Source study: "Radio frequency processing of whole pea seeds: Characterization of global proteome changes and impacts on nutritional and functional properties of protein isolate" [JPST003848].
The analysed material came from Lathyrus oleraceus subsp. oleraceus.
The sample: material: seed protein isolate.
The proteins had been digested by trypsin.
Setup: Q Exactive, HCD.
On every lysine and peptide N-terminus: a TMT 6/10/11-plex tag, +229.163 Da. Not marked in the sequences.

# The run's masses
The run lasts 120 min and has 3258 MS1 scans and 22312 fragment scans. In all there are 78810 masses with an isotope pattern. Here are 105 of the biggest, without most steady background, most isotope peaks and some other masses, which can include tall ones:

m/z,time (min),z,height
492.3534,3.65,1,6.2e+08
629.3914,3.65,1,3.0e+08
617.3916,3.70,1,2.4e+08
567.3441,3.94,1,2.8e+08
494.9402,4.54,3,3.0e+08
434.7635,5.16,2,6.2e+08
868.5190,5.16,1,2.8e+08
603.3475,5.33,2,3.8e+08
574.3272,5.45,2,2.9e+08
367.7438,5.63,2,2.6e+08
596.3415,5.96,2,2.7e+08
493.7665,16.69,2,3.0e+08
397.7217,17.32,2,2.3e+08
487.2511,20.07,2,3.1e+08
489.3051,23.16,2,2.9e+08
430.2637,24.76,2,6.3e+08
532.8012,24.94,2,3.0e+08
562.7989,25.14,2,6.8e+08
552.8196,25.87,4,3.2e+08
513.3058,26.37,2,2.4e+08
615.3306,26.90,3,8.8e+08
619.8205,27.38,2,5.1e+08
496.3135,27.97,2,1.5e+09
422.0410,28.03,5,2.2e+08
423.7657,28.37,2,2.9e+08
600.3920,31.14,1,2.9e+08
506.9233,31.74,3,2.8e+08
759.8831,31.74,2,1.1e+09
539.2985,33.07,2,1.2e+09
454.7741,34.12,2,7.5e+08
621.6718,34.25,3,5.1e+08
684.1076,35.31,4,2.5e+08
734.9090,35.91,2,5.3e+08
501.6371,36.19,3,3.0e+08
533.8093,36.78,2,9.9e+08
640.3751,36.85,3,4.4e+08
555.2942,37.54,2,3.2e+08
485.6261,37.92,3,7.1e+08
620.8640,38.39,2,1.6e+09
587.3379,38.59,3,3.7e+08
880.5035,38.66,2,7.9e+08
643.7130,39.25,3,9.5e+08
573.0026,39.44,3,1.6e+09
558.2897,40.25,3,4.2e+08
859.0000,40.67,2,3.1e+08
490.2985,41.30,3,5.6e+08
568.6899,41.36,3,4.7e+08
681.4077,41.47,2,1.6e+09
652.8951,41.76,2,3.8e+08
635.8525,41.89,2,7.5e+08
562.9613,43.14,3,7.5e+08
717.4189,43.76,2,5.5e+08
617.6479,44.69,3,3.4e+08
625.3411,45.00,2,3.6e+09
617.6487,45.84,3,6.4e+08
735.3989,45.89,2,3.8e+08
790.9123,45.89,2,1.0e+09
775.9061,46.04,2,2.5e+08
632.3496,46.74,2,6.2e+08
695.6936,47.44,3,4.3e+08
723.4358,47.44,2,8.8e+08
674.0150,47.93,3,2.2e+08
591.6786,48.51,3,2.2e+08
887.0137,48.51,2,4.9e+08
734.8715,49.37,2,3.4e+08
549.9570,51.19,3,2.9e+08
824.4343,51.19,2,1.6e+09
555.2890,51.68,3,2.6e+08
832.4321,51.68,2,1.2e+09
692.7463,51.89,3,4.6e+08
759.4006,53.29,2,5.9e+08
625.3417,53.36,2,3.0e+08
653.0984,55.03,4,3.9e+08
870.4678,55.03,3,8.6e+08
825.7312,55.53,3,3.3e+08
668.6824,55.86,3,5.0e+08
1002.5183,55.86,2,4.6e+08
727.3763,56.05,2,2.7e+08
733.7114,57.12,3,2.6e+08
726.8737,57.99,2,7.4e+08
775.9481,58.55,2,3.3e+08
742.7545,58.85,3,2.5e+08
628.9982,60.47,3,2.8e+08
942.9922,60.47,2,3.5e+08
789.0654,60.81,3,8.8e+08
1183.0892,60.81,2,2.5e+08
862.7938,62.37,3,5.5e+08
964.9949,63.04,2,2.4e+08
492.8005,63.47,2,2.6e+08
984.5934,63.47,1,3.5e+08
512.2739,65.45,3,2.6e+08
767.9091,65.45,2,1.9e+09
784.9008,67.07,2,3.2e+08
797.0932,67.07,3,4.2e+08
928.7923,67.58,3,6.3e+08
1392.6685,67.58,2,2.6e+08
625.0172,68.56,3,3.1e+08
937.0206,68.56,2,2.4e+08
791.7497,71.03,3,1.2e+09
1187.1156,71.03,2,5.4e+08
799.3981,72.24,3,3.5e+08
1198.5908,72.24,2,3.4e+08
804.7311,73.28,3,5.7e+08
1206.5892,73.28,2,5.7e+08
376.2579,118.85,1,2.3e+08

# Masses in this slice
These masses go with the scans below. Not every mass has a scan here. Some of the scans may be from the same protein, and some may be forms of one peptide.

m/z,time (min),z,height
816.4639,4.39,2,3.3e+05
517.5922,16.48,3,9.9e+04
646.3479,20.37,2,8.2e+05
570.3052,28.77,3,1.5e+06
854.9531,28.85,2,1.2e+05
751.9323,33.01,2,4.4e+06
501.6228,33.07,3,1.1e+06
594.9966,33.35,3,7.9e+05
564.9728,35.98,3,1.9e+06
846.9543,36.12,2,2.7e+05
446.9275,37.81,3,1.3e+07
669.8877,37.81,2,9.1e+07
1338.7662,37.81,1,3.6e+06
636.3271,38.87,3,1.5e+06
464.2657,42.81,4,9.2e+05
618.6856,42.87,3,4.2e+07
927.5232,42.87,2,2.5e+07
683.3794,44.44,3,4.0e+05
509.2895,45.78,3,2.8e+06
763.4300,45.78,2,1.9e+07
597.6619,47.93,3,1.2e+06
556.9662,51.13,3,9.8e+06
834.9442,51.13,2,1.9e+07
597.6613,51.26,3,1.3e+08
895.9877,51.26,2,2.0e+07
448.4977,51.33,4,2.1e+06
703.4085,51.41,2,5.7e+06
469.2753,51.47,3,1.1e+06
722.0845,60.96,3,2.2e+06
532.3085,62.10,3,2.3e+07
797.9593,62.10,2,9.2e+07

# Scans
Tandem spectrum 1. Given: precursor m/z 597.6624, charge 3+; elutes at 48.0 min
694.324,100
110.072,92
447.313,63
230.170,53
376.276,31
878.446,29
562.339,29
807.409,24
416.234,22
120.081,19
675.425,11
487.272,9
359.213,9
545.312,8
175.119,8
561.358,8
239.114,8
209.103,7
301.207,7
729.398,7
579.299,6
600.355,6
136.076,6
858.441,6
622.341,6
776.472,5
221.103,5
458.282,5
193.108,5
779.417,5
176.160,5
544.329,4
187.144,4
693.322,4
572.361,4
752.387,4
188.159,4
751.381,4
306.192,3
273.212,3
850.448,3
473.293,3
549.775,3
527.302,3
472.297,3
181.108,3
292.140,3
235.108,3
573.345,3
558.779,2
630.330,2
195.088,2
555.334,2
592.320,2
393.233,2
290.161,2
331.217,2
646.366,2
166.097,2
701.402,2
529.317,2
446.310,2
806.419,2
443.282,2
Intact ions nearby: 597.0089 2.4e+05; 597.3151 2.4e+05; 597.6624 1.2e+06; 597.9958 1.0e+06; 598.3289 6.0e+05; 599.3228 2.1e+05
Proposed peptide: ADYDIAHTLDAK (prob. 99%)
Peak assignments: 694.324 [b4], 110.072 [Imm-H], 447.313 [y2], 230.170 [whole tag], 376.276 [y1], 878.446 [b6], 562.339 [y3], 807.409 [b5], 416.234 [b2], 675.425 [y4], 545.312 [y3-NH3], 239.114 [int. HT], 209.103 [int. AH], 301.207 [b1], 579.299 [b3], 136.076 [Imm-Y], 776.472 [y5], 221.103 [int. HT-H2O], 779.417 [a5], 544.329 [y3-H2O], 273.212 [a1], 850.448 [a6], 549.775 [b8-H2O++], 181.108 [int. AH-CO], 558.779 [b8++]

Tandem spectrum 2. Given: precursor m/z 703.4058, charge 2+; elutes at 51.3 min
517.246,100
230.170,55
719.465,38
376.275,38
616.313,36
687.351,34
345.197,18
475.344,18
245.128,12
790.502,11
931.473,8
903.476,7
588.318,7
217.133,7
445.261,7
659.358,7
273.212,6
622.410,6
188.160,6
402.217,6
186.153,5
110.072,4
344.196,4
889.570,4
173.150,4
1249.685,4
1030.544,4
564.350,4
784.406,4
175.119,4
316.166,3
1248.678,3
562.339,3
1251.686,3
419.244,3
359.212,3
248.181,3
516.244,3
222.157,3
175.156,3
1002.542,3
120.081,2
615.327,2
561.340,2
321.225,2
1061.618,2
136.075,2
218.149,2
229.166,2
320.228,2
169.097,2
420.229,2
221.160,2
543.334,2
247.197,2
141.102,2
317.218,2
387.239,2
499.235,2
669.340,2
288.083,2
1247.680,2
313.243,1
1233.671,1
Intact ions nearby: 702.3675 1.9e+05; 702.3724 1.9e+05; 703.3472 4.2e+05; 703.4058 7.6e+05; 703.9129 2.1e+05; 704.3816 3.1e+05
Proposed peptide: DGDVAPFVK (prob. 99%)
Peak assignments: 517.246 [b3], 230.170 [whole tag], 719.465 [y4], 376.275 [y1], 616.313 [b4], 687.351 [b5], 345.197 [b1], 475.344 [y2], 245.128 [int. PF], 790.502 [y5], 931.473 [b7], 903.476 [a7], 588.318 [a4], 217.133 [int. PF-CO], 659.358 [a5], 622.410 [y3], 402.217 [b2], 344.196 [int. PFV], 889.570 [y6], 1030.544 [b8], 784.406 [b6], 316.166 [int. APF], 1002.542 [a8], 120.081 [Imm-F], 1061.618 [y8], 169.097 [int. AP], 141.102 [int. AP-CO], 387.239 [y5-NH3++], 499.235 [b3-H2O], 669.340 [b5-H2O]

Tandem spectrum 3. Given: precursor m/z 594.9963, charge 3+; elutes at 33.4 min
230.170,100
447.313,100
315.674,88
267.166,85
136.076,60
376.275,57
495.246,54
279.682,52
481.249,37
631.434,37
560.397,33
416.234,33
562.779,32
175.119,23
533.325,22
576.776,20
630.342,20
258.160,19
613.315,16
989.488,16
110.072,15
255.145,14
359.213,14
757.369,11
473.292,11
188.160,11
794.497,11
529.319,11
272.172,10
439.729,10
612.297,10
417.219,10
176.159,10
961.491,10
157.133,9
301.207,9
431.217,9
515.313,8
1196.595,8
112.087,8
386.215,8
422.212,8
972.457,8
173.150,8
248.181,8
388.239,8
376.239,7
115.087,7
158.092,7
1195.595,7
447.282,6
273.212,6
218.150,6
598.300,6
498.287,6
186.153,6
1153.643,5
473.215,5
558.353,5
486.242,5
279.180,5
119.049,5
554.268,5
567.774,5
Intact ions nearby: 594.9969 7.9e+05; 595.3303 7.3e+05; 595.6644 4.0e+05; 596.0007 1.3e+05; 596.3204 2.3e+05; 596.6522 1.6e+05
Proposed peptide: ERN(deam)GSSQYAIAK (prob. 99%)
Peak assignments: 230.170 [whole tag], 447.313 [y2], 315.674 [b3++], 136.076 [Imm-Y], 376.275 [y1], 495.246 [b7++], 631.434 [y4], 560.397 [y3], 576.776 [b8++], 630.342 [b3], 258.160 [b2++], 613.315 [b3-NH3], 989.488 [b7], 359.213 [b1], 757.369 [b5-NH3], 794.497 [y5], 612.297 [b9++], 961.491 [a7], 431.217 [b6++], 515.313 [b2], 112.087 [Imm-R-NH3], 422.212 [b6-H2O++], 972.457 [b7-NH3], 498.287 [b2-NH3], 1153.643 [y9], 486.242 [b7-H2O++], 567.774 [b8-H2O++]

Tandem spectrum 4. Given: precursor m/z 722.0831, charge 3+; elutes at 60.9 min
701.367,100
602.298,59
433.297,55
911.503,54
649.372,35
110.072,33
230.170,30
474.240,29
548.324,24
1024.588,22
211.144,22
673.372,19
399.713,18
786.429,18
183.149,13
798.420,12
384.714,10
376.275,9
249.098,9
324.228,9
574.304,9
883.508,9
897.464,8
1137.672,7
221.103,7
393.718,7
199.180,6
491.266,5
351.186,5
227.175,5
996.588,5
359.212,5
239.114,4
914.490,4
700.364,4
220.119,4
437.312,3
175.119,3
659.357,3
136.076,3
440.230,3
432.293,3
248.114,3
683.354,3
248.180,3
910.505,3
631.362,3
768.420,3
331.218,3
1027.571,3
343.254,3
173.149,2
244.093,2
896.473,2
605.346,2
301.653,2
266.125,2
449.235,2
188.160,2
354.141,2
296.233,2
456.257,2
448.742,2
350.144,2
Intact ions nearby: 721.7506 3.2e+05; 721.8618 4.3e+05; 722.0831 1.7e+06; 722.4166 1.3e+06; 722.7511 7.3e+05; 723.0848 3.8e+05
Proposed peptide: EDQVPLIIIQHTDGK (prob. 99%)
Peak assignments: 701.367 [b4], 602.298 [b3], 433.297 [y2], 911.503 [b6], 649.372 [y4], 110.072 [Imm-H], 230.170 [whole tag], 474.240 [b2], 548.324 [y3], 1024.588 [b7], 211.144 [int. PL], 673.372 [a4], 786.429 [y5], 183.149 [int. PL-CO], 798.420 [b5], 384.714 [y5-H2O++], 376.275 [y1], 324.228 [int. PLI], 574.304 [a3], 883.508 [a6], 897.464 [y6-NH3], 1137.672 [b8], 221.103 [int. HT-H2O], 393.718 [y5++], 199.180 [int. LI-CO], 227.175 [int. LI], 996.588 [a7], 359.212 [b1], 239.114 [int. HT], 914.490 [y6], 437.312 [int. PLII], 683.354 [b4-H2O], 631.362 [y4-H2O], 768.420 [y5-H2O], 331.218 [a1], 1027.571 [y7], 244.093 [int. DQ], 896.473 [y6-H2O], 266.125 [int. QH], 449.235 [y6-NH3++], 354.141 [int. HTD], 448.742 [y6-H2O++]

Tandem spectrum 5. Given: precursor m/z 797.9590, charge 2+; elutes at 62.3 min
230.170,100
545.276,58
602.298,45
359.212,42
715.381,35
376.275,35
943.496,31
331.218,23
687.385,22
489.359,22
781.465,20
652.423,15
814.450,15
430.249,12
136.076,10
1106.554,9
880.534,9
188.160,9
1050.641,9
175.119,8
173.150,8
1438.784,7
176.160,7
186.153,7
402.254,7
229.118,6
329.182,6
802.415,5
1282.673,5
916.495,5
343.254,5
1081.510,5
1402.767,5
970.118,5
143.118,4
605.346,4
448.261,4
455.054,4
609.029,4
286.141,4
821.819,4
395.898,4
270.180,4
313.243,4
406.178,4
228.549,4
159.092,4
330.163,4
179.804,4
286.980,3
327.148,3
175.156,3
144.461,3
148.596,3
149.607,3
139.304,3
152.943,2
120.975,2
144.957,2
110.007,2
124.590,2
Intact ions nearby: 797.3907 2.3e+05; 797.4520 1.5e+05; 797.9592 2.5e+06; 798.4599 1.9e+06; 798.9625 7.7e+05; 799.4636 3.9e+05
Proposed peptide: EADGIVEYLK (prob. 99%)
Peak assignments: 230.170 [whole tag], 545.276 [b3], 602.298 [b4], 359.212 [b1], 715.381 [b5], 376.275 [y1], 943.496 [b7], 331.218 [a1], 687.385 [a5], 489.359 [y2], 781.465 [y4], 652.423 [y3], 814.450 [b6], 430.249 [b2], 136.076 [Imm-Y], 1106.554 [b8], 880.534 [y5], 1050.641 [y7], 402.254 [a2], 229.118 [int. VE], 286.141 [int. DGI], 270.180 [int. GIV]

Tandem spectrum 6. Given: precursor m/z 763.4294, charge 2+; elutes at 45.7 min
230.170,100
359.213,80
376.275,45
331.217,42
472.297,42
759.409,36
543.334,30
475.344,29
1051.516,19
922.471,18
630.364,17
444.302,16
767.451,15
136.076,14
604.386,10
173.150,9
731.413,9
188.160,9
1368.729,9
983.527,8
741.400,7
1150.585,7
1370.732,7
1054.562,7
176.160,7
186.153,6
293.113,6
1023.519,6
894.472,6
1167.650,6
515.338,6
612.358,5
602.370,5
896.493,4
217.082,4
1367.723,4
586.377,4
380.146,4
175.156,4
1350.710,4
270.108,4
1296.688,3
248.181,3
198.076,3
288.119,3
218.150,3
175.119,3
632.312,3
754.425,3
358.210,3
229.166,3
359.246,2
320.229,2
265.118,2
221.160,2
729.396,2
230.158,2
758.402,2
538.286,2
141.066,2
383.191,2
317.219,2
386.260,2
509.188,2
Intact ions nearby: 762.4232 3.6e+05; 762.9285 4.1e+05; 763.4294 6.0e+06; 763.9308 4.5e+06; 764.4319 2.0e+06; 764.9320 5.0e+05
Proposed peptide: ELASEYEVK (prob. 99%)
Peak assignments: 230.170 [whole tag], 359.213 [b1], 376.275 [y1], 331.217 [a1], 472.297 [b2], 759.409 [b5], 543.334 [b3], 475.344 [y2], 1051.516 [b7], 922.471 [b6], 630.364 [b4], 444.302 [a2], 767.451 [y4], 136.076 [Imm-Y], 604.386 [y3], 731.413 [a5], 983.527 [y6], 741.400 [b5-H2O], 1150.585 [b8], 1054.562 [y7], 293.113 [int. EY], 1023.519 [a7], 894.472 [a6], 1167.650 [y8], 515.338 [a3], 612.358 [b4-H2O], 602.370 [a4], 896.493 [y5], 217.082 [int. SE], 586.377 [y3-H2O], 380.146 [int. SEY], 270.108 [int. ASE-H2O], 288.119 [int. ASE], 754.425 [precursor-H2O++], 359.246 [y1-NH3], 265.118 [int. EY-CO], 509.188 [int. SEYE]

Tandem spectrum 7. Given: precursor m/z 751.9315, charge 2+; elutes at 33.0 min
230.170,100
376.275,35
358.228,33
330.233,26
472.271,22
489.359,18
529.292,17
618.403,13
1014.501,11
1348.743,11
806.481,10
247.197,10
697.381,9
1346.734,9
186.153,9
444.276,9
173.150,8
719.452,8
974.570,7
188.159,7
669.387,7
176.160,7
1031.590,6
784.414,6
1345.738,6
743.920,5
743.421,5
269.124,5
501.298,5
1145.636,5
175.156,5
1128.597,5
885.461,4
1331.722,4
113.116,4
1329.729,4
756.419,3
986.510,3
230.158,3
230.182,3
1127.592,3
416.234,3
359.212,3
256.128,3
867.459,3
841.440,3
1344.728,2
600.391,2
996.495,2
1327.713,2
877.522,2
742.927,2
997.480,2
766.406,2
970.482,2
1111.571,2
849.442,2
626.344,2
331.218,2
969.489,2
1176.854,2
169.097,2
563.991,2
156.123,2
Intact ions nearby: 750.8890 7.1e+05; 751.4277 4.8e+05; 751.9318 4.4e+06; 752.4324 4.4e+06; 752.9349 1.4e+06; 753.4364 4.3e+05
Proposed peptide: QNGPASTEIK (prob. 99%)
Peak assignments: 230.170 [whole tag], 376.275 [y1], 358.228 [b1], 330.233 [a1], 472.271 [b2], 489.359 [y2], 529.292 [b3], 618.403 [y3], 1014.501 [b8], 806.481 [y5], 697.381 [b5], 444.276 [a2], 719.452 [y4], 974.570 [y7], 669.387 [a5], 1031.590 [y8], 784.414 [b6], 743.920 [precursor-NH3++ isotope], 743.421 [precursor-NH3++], 269.124 [int. NGP], 501.298 [a3], 1145.636 [y9], 885.461 [b7], 756.419 [a6], 986.510 [a8], 1127.592 [b9], 256.128 [int. PAS], 600.391 [y3-H2O], 996.495 [b8-H2O], 877.522 [y6], 742.927 [precursor-H2O++], 997.480 [b8-NH3], 766.406 [b6-H2O], 626.344 [b4], 169.097 [int. PA]

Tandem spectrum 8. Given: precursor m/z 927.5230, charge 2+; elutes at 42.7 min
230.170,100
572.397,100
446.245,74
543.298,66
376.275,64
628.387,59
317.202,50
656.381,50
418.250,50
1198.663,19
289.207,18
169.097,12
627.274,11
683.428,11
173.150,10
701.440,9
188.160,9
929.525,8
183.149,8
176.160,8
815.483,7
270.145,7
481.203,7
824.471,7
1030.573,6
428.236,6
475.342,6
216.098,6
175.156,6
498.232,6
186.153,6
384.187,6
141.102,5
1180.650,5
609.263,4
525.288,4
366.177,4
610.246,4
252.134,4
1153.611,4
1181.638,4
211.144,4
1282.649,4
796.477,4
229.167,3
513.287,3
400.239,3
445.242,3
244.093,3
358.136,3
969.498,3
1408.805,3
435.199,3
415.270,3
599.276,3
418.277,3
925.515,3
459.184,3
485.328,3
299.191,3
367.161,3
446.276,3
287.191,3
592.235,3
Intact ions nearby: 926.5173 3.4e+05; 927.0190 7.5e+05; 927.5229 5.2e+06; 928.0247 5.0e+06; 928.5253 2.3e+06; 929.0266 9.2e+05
Proposed peptide: SEPIPATNNEPVK (prob. 99%)
Peak assignments: 230.170 [whole tag], 572.397 [y3], 446.245 [b2], 543.298 [b3], 376.275 [y1], 628.387 [a4], 317.202 [b1], 656.381 [b4], 418.250 [a2], 1198.663 [y9], 289.207 [a1], 169.097 [int. PA], 627.274 [int. PATNNE], 683.428 [y4-H2O], 701.440 [y4], 929.525 [y6], 183.149 [int. PI-CO], 815.483 [y5], 270.145 [int. PAT], 824.471 [b6], 1030.573 [y7], 428.236 [b2-H2O], 475.342 [y2], 216.098 [int. TN], 498.232 [int. PATNN], 384.187 [int. PATN], 141.102 [int. PA-CO], 1180.650 [y9-H2O], 525.288 [b3-H2O], 252.134 [int. PAT-H2O], 1153.611 [b9], 1181.638 [y9-NH3], 211.144 [int. PI], 1282.649 [b10], 796.477 [a6], 244.093 [int. NE], 358.136 [int. NNE], 1408.805 [y11], 925.515 [b7], 459.184 [int. TNNE]

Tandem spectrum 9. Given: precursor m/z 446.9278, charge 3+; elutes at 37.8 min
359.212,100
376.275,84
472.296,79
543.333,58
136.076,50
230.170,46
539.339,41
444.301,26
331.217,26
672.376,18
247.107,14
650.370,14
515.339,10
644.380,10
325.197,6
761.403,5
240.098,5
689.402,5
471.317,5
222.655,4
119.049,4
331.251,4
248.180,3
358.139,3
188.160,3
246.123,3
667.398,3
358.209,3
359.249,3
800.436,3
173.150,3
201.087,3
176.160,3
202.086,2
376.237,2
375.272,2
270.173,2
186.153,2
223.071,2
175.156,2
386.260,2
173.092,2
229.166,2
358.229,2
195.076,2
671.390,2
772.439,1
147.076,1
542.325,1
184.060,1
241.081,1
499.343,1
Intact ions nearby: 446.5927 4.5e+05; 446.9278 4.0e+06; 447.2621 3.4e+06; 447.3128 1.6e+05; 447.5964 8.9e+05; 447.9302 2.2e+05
Proposed peptide: EIAEQYK (prob. 99%)
Peak assignments: 359.212 [b1], 376.275 [y1], 472.296 [b2], 543.333 [b3], 136.076 [Imm-Y], 230.170 [whole tag], 539.339 [y2], 444.301 [a2], 331.217 [a1], 672.376 [b4], 650.370 [y3-NH3], 515.339 [a3], 644.380 [a4], 667.398 [y3], 359.249 [y1-NH3], 800.436 [b5], 201.087 [int. AE], 270.173 [y2++], 173.092 [int. AE-CO], 772.439 [a5]

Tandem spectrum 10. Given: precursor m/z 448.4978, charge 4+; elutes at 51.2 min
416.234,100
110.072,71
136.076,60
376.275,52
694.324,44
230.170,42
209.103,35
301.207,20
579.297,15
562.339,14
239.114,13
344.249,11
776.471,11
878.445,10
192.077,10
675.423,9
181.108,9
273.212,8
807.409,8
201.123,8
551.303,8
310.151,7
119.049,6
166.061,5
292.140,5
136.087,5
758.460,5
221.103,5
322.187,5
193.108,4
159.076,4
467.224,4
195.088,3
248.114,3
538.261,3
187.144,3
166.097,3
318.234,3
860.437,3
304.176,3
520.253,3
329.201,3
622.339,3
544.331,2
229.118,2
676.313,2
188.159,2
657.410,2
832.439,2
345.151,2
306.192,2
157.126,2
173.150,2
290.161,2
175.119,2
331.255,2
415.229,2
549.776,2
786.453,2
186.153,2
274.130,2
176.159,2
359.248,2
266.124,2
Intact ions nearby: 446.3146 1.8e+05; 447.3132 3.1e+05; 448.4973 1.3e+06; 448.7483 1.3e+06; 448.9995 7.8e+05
Same neutral mass as scan 1, at another charge, but 3 min later. Shared peaks include scan 1's b3, b4, b5, b6, y1, y3, y4 and y5.
Proposed peptide: ADYDIAHTLDAK (prob. 99%)
Peak assignments: 416.234 [b2], 110.072 [Imm-H], 136.076 [Imm-Y], 376.275 [y1], 694.324 [b4], 230.170 [whole tag], 209.103 [int. AH], 301.207 [b1], 579.297 [b3], 562.339 [y3], 239.114 [int. HT], 776.471 [y5], 878.445 [b6], 675.423 [y4], 181.108 [int. AH-CO], 273.212 [a1], 807.409 [b5], 201.123 [int. DI-CO], 551.303 [a3], 310.151 [int. AHT], 292.140 [int. AHT-H2O], 758.460 [y5-H2O], 221.103 [int. HT-H2O], 322.187 [int. IAH], 467.224 [int. HTLD], 860.437 [b6-H2O], 544.331 [y3-H2O], 229.118 [int. DI], 676.313 [b4-H2O], 657.410 [y4-H2O], 549.776 [b8-H2O++], 359.248 [y1-NH3]

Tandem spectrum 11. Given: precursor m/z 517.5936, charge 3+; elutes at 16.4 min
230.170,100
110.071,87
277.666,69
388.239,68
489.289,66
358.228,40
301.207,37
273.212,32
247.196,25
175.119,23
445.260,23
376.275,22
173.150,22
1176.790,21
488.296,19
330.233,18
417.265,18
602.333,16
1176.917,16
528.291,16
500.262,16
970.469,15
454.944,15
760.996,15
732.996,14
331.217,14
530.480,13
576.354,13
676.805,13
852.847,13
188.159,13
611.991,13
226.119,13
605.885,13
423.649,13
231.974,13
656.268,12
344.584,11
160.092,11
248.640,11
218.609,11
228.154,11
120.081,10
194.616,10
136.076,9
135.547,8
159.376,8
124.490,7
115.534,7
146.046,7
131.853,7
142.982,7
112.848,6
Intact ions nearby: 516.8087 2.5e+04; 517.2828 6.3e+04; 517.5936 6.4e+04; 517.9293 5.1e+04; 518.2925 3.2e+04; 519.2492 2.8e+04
Proposed peptide: none found

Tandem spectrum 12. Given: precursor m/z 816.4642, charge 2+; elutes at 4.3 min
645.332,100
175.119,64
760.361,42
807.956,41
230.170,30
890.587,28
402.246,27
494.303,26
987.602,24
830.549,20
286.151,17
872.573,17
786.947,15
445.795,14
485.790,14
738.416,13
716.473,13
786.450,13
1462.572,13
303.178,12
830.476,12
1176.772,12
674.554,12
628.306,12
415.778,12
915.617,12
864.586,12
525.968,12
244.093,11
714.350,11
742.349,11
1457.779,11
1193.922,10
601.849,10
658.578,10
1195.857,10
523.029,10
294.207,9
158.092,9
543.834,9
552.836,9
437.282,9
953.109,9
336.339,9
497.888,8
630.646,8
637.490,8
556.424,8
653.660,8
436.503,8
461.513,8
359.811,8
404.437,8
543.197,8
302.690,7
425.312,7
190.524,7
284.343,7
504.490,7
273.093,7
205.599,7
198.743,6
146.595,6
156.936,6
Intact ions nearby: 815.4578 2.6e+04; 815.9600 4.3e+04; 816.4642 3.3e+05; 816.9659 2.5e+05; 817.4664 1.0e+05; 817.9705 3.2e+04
Proposed peptide: GDKIDENVQR (prob. 90%)
Peak assignments: 645.332 [y5], 175.119 [y1], 760.361 [y6], 807.956 [precursor-NH3++], 230.170 [whole tag], 402.246 [y3], 494.303 [b5++], 987.602 [b5], 286.151 [y2-NH3], 872.573 [b4], 485.790 [b5-NH3++], 303.178 [y2], 628.306 [y5-NH3], 244.093 [int. EN], 742.349 [y6-H2O], 158.092 [y1-NH3]

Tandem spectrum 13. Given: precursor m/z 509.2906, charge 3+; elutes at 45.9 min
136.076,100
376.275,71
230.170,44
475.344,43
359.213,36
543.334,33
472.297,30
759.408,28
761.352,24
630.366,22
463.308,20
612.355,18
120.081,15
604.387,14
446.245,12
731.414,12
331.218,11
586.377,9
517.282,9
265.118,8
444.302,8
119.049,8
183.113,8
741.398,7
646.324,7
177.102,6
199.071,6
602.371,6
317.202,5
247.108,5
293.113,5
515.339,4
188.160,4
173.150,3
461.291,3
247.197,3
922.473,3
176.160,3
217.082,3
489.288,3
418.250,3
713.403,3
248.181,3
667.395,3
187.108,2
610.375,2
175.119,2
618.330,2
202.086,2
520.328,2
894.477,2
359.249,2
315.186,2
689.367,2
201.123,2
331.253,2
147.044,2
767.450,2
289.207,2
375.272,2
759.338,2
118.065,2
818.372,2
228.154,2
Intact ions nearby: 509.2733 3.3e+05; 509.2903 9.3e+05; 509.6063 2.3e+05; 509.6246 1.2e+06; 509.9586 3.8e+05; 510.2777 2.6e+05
Same neutral mass as scan 6, at another charge and at about the same time. Shared peaks include that scan's b3, b4, b5, b6, y1, y2, y3 and y4.
Proposed peptide: ELASEYEVK (prob. 99%)
Peak assignments: 136.076 [Imm-Y], 376.275 [y1], 230.170 [whole tag], 475.344 [y2], 359.213 [b1], 543.334 [b3], 472.297 [b2], 759.408 [b5], 630.366 [b4], 612.355 [b4-H2O], 604.387 [y3], 731.414 [a5], 331.218 [a1], 586.377 [y3-H2O], 265.118 [int. EY-CO], 444.302 [a2], 741.398 [b5-H2O], 199.071 [int. SE-H2O], 602.371 [a4], 293.113 [int. EY], 515.339 [a3], 922.473 [b6], 217.082 [int. SE], 894.477 [a6], 359.249 [y1-NH3], 767.450 [y4]

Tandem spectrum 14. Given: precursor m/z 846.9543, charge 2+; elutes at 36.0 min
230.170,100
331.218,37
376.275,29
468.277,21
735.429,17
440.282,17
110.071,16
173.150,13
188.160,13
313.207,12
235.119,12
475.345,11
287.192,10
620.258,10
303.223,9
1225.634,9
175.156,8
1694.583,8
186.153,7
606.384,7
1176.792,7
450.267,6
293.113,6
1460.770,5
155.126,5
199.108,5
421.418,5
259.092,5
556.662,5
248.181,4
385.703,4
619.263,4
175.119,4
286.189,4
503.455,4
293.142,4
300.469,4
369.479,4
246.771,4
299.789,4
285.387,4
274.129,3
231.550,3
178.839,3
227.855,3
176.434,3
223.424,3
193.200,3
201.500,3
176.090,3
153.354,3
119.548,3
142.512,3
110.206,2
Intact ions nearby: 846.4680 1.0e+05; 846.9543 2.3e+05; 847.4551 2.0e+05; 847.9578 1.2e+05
Proposed peptide: THPTYEEMVK (prob. 99%)
Peak assignments: 230.170 [whole tag], 331.218 [b1], 376.275 [y1], 468.277 [b2], 735.429 [y4], 440.282 [a2], 110.071 [Imm-H], 475.345 [y2], 620.258 [int. PTYEE], 303.223 [a1], 1225.634 [y8], 606.384 [y3], 450.267 [b2-H2O]

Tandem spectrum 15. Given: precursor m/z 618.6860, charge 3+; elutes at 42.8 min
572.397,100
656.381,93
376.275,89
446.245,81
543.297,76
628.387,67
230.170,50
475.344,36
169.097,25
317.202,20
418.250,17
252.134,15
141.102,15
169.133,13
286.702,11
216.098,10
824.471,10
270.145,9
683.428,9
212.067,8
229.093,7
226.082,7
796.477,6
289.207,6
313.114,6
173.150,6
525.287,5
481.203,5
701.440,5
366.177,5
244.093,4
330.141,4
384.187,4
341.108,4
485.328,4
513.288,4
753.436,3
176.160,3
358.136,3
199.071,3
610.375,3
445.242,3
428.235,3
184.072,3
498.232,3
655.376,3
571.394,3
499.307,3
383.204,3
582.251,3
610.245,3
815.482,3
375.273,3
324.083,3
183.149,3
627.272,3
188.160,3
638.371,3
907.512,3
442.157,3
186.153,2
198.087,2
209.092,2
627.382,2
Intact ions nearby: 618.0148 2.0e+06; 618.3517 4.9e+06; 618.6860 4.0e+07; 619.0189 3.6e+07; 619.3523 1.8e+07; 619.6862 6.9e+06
Same neutral mass as scan 8, at another charge and at about the same time. The peaks in common include that scan's b3, b4, b6, y1, y2, y3, y4 and y5.
Proposed peptide: SEPIPATNNEPVK (prob. 99%)
Peak assignments: 572.397 [y3], 656.381 [b4], 376.275 [y1], 446.245 [b2], 543.297 [b3], 628.387 [a4], 230.170 [whole tag], 475.344 [y2], 169.097 [int. PA], 317.202 [b1], 418.250 [a2], 252.134 [int. PAT-H2O], 141.102 [int. PA-CO], 286.702 [y3++], 216.098 [int. TN], 824.471 [b6], 270.145 [int. PAT], 683.428 [y4-H2O], 229.093 [int. NN], 226.082 [int. NE-H2O], 796.477 [a6], 289.207 [a1], 525.287 [b3-H2O], 701.440 [y4], 244.093 [int. NE], 330.141 [int. TNN], 384.187 [int. PATN], 513.288 [y12+++], 753.436 [b5], 358.136 [int. NNE], 428.235 [b2-H2O], 498.232 [int. PATNN], 815.482 [y5], 627.272 [int. PATNNE], 638.371 [b4-H2O], 907.512 [b7-H2O], 198.087 [int. TN-H2O]

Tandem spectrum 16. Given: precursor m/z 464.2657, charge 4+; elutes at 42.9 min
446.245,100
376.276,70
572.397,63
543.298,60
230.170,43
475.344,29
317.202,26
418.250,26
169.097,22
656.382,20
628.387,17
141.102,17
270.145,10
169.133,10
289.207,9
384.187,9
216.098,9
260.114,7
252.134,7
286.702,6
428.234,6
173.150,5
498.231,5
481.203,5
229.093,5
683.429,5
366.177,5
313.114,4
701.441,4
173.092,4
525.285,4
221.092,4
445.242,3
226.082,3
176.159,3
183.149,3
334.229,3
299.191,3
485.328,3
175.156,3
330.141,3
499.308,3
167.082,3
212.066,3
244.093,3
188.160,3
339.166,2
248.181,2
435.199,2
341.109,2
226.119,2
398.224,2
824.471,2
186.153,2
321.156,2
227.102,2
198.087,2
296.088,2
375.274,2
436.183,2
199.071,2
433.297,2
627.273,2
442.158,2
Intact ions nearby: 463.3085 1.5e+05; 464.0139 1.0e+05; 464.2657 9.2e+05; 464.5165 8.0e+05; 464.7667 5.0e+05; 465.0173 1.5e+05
The same neutral mass as scan 8, at another charge and at about the same time. Shared peaks include scan 8's b2, b3, b4, b6, y1, y2, y3 and y4.
Proposed peptide: SEPIPATNNEPVK (prob. 99%)
Peak assignments: 446.245 [b2], 376.276 [y1], 572.397 [y3], 543.298 [b3], 230.170 [whole tag], 475.344 [y2], 317.202 [b1], 418.250 [a2], 169.097 [int. PA], 656.382 [b4], 628.387 [a4], 141.102 [int. PA-CO], 270.145 [int. PAT], 289.207 [a1], 384.187 [int. PATN], 216.098 [int. TN], 252.134 [int. PAT-H2O], 286.702 [y3++], 428.234 [b2-H2O], 498.231 [int. PATNN], 229.093 [int. NN], 683.429 [y4-H2O], 701.441 [y4], 173.092 [int. AT], 525.285 [b3-H2O], 226.082 [int. NE-H2O], 330.141 [int. TNN], 244.093 [int. NE], 824.471 [b6], 227.102 [int. EP], 198.087 [int. TN-H2O], 627.273 [int. PATNNE]

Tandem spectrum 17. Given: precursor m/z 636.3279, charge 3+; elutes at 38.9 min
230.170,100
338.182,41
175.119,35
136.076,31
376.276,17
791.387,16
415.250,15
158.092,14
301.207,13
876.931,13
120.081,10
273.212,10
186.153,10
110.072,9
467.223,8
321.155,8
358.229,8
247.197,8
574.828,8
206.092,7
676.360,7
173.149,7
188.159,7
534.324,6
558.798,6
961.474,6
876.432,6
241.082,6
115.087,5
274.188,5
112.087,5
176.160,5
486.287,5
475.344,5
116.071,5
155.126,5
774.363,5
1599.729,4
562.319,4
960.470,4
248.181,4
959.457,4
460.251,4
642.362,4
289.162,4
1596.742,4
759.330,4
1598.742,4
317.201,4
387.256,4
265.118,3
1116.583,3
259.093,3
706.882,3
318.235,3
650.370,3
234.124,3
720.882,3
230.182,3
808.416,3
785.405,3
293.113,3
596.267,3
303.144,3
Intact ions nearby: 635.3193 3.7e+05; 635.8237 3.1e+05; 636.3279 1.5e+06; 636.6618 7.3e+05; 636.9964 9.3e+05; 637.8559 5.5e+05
Proposed peptide: ANFNDKYEEYR (prob. 99%)
Peak assignments: 230.170 [whole tag], 338.182 [y2], 175.119 [y1], 136.076 [Imm-Y], 791.387 [b5], 415.250 [b2], 158.092 [y1-NH3], 301.207 [b1], 120.081 [Imm-F], 273.212 [a1], 467.223 [y3], 321.155 [y2-NH3], 574.828 [b6++], 676.360 [b4], 534.324 [a3], 558.798 [y6++], 241.082 [int. EE-H2O], 112.087 [Imm-R-NH3], 774.363 [b5-NH3], 562.319 [b3], 759.330 [y5], 387.256 [a2], 265.118 [int. YE-CO], 1116.583 [y6], 259.093 [int. EE], 650.370 [int. KYE], 720.882 [b8++], 785.405 [b9++], 293.113 [int. YE], 596.267 [y4]

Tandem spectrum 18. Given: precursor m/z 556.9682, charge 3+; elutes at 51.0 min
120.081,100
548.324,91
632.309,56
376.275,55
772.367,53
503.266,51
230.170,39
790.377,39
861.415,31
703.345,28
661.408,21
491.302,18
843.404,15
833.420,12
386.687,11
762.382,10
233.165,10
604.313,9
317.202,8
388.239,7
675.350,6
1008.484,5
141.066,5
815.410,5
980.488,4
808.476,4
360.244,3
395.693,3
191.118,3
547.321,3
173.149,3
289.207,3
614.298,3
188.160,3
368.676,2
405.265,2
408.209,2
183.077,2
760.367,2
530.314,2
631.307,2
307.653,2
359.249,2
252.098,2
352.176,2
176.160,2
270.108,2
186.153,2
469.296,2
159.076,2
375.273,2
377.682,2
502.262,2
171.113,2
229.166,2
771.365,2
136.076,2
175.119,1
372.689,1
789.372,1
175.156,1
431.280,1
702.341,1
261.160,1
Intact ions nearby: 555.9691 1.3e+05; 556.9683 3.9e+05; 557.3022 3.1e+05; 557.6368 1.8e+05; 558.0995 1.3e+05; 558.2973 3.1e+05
Proposed peptide: SADEASAFIGDK (prob. 99%)
Peak assignments: 120.081 [Imm-F], 548.324 [y3], 632.309 [b4], 376.275 [y1], 772.367 [b6-H2O], 503.266 [b3], 230.170 [whole tag], 790.377 [b6], 861.415 [b7], 703.345 [b5], 661.408 [y4], 491.302 [y2], 843.404 [b7-H2O], 833.420 [a7], 762.382 [a6], 233.165 [int. FI-CO], 604.313 [a4], 317.202 [b1], 388.239 [b2], 675.350 [a5], 1008.484 [b8], 141.066 [int. AS-H2O], 980.488 [a8], 808.476 [y5], 360.244 [a2], 289.207 [a1], 614.298 [b4-H2O], 530.314 [y3-H2O], 359.249 [y1-NH3], 159.076 [int. AS], 171.113 [int. IG], 261.160 [int. FI]

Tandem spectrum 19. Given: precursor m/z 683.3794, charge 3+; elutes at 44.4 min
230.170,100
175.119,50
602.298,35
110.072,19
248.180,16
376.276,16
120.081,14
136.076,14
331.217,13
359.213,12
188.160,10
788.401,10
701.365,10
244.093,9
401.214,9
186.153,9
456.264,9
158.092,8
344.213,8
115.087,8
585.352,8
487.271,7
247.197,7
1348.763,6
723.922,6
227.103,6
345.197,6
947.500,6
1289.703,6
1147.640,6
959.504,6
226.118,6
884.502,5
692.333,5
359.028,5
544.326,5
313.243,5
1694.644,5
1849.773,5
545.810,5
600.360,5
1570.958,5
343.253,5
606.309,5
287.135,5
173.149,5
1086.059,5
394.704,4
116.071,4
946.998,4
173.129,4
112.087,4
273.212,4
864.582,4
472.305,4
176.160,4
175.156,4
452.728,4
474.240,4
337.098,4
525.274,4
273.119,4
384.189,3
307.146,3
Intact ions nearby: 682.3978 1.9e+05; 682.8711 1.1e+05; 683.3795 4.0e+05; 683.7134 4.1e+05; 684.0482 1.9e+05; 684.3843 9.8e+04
Proposed peptide: EQDVSLGANKFPER (prob. 99%)
Peak assignments: 230.170 [whole tag], 175.119 [y1], 602.298 [b3], 120.081 [Imm-F], 331.217 [a1], 359.213 [b1], 788.401 [b5], 701.365 [b4], 401.214 [y3], 158.092 [y1-NH3], 487.271 [b2], 723.922 [y11++], 1147.640 [y8], 545.810 [y7++], 287.135 [y2-NH3], 112.087 [Imm-R-NH3], 384.189 [y3-NH3]

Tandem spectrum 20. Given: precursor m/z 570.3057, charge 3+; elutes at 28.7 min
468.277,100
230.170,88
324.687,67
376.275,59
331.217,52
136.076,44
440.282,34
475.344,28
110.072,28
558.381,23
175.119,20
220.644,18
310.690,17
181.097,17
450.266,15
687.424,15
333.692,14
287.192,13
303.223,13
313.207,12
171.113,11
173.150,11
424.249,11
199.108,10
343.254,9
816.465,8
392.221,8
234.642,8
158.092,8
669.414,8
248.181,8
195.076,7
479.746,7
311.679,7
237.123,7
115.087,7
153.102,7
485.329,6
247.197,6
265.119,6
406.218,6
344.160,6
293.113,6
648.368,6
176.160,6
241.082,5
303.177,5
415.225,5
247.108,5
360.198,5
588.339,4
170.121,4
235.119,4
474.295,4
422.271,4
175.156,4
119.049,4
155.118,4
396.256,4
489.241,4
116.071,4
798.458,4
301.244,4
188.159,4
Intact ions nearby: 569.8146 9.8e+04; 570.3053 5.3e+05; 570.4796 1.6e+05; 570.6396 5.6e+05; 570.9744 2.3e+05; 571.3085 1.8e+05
Compared with scan 14, this peptide measures about 16.00 Da heavier. The peaks in common include scan 14's b1, b2, y1 and y2.
Proposed peptide: THPTYEEM(ox)VK (prob. 99%)
Peak assignments: 468.277 [b2], 230.170 [whole tag], 324.687 [b4-H2O++], 376.275 [y1], 331.217 [b1], 136.076 [Imm-Y], 440.282 [a2], 475.344 [y2], 110.072 [Imm-H], 558.381 [y3-CH4SO], 181.097 [int. PT-H2O], 450.266 [b2-H2O], 687.424 [y4-CH4SO], 333.692 [b4++], 303.223 [a1], 171.113 [int. PT-CO], 199.108 [int. PT], 816.465 [y5-CH4SO], 234.642 [b2++], 479.746 [b6++], 237.123 [int. TY-CO], 265.119 [int. TY], 406.218 [b5-H2O++], 293.113 [int. YE], 648.368 [b4-H2O], 303.177 [y3-NH3++], 415.225 [b5++], 247.108 [int. TY-H2O], 235.119 [int. HP]

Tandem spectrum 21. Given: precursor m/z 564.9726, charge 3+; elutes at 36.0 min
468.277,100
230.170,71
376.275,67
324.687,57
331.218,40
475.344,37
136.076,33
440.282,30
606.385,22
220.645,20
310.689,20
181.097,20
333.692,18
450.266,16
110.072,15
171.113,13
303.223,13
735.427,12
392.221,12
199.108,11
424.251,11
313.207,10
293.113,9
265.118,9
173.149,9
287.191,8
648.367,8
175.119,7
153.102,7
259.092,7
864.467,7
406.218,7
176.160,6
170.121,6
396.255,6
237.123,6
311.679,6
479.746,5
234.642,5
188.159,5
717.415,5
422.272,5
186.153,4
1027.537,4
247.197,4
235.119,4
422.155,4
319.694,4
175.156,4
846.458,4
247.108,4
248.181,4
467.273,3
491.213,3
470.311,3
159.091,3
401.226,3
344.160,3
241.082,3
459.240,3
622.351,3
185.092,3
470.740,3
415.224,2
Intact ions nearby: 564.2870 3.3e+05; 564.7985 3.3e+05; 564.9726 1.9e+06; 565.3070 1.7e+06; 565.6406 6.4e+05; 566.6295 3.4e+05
The same neutral mass as scan 14, at another charge and at about the same time. Recurring here: scan 14's b1, b2, y1, y2, y3 and y4.
Proposed peptide: THPTYEEMVK (prob. 99%)
Peak assignments: 468.277 [b2], 230.170 [whole tag], 376.275 [y1], 324.687 [b4-H2O++], 331.218 [b1], 475.344 [y2], 136.076 [Imm-Y], 440.282 [a2], 606.385 [y3], 181.097 [int. PT-H2O], 333.692 [b4++], 450.266 [b2-H2O], 110.072 [Imm-H], 171.113 [int. PT-CO], 303.223 [a1], 735.427 [y4], 199.108 [int. PT], 293.113 [int. YE], 265.118 [int. TY], 648.367 [b4-H2O], 259.092 [int. EE], 864.467 [y5], 406.218 [b5-H2O++], 237.123 [int. TY-CO], 479.746 [b6++], 234.642 [b2++], 717.415 [y4-H2O], 1027.537 [y6], 235.119 [int. HP], 422.155 [int. YEE], 846.458 [y5-H2O], 247.108 [int. TY-H2O], 491.213 [int. PTYE], 241.082 [int. EE-H2O], 470.740 [b6-H2O++], 415.224 [b5++]

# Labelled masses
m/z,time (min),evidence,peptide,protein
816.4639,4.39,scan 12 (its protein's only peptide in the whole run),GDKIDENVQR,non-specific serine/threonine protein kinase (A0A9D4W6K4) (rests on one peptide)
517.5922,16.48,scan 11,unassigned,-
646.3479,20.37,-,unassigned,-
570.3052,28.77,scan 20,THPTYEEM(ox)VK,H15 domain-containing protein (A0A9D5AW65)
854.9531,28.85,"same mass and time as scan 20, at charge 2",THPTYEEM(ox)VK,H15 domain-containing protein (A0A9D5AW65)
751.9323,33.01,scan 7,QNGPASTEIK,Protein disulfide-isomerase (A0A9D4WP68)
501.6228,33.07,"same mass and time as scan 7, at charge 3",QNGPASTEIK,Protein disulfide-isomerase (A0A9D4WP68)
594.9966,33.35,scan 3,ERN(deam)GSSQYAIAK,H15 domain-containing protein (A0A9D5AW65)
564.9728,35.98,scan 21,THPTYEEMVK,H15 domain-containing protein (A0A9D5AW65)
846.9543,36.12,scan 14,THPTYEEMVK,H15 domain-containing protein (A0A9D5AW65)
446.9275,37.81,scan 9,EIAEQYK,Protein disulfide-isomerase (A0A9D4WP68)
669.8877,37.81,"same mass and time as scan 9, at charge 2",EIAEQYK,Protein disulfide-isomerase (A0A9D4WP68)
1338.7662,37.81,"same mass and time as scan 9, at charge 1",EIAEQYK,Protein disulfide-isomerase (A0A9D4WP68)
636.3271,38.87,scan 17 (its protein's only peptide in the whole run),ANFNDKYEEYR,60S ribosomal protein L7a (A0A9D4Y1A7) (rests on one peptide)
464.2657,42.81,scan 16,SEPIPATNNEPVK,Protein disulfide-isomerase (A0A9D4WP68)
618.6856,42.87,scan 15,SEPIPATNNEPVK,Protein disulfide-isomerase (A0A9D4WP68)
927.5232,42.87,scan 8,SEPIPATNNEPVK,Protein disulfide-isomerase (A0A9D4WP68)
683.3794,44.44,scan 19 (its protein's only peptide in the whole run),EQDVSLGANKFPER,TRG-31 (rests on one peptide)
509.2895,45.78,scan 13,ELASEYEVK,Protein disulfide-isomerase (A0A9D4WP68)
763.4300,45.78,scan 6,ELASEYEVK,Protein disulfide-isomerase (A0A9D4WP68)
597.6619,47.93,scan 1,ADYDIAHTLDAK,Protein disulfide-isomerase (A0A9D4WP68)
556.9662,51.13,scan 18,SADEASAFIGDK,Protein disulfide-isomerase (A0A9D4WP68)
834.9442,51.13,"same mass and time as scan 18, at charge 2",SADEASAFIGDK,Protein disulfide-isomerase (A0A9D4WP68)
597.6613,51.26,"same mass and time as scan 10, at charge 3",ADYDIAHTLDAK,Protein disulfide-isomerase (A0A9D4WP68)
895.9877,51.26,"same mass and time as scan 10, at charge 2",ADYDIAHTLDAK,Protein disulfide-isomerase (A0A9D4WP68)
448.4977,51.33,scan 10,ADYDIAHTLDAK,Protein disulfide-isomerase (A0A9D4WP68)
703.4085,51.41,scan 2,DGDVAPFVK,Protein disulfide-isomerase (A0A9D4WP68)
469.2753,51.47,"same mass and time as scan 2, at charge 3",DGDVAPFVK,Protein disulfide-isomerase (A0A9D4WP68)
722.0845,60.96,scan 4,EDQVPLIIIQHTDGK,Protein disulfide-isomerase (A0A9D4WP68)
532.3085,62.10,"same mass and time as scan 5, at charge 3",EADGIVEYLK,Protein disulfide-isomerase (A0A9D4WP68)
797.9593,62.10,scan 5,EADGIVEYLK,Protein disulfide-isomerase (A0A9D4WP68)

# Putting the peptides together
- Scans 1, 2, 4, 5, 6, 7, 8, 9, 10, 13, 15, 16 and 18: 9 peptides of Protein disulfide-isomerase (KIW84_052612, A0A9D4WP68). These scans cover residues 98-106, 129-138, 140-161, 189-200, 291-297, 322-336 and 357-378 of its 510 residues.
- Scans 3, 14, 20 and 21: 2 peptides of H15 domain-containing protein (KIW84_032098, A0A9D5AW65). These scans cover residues 57-66 and 74-85 of its 298 residues.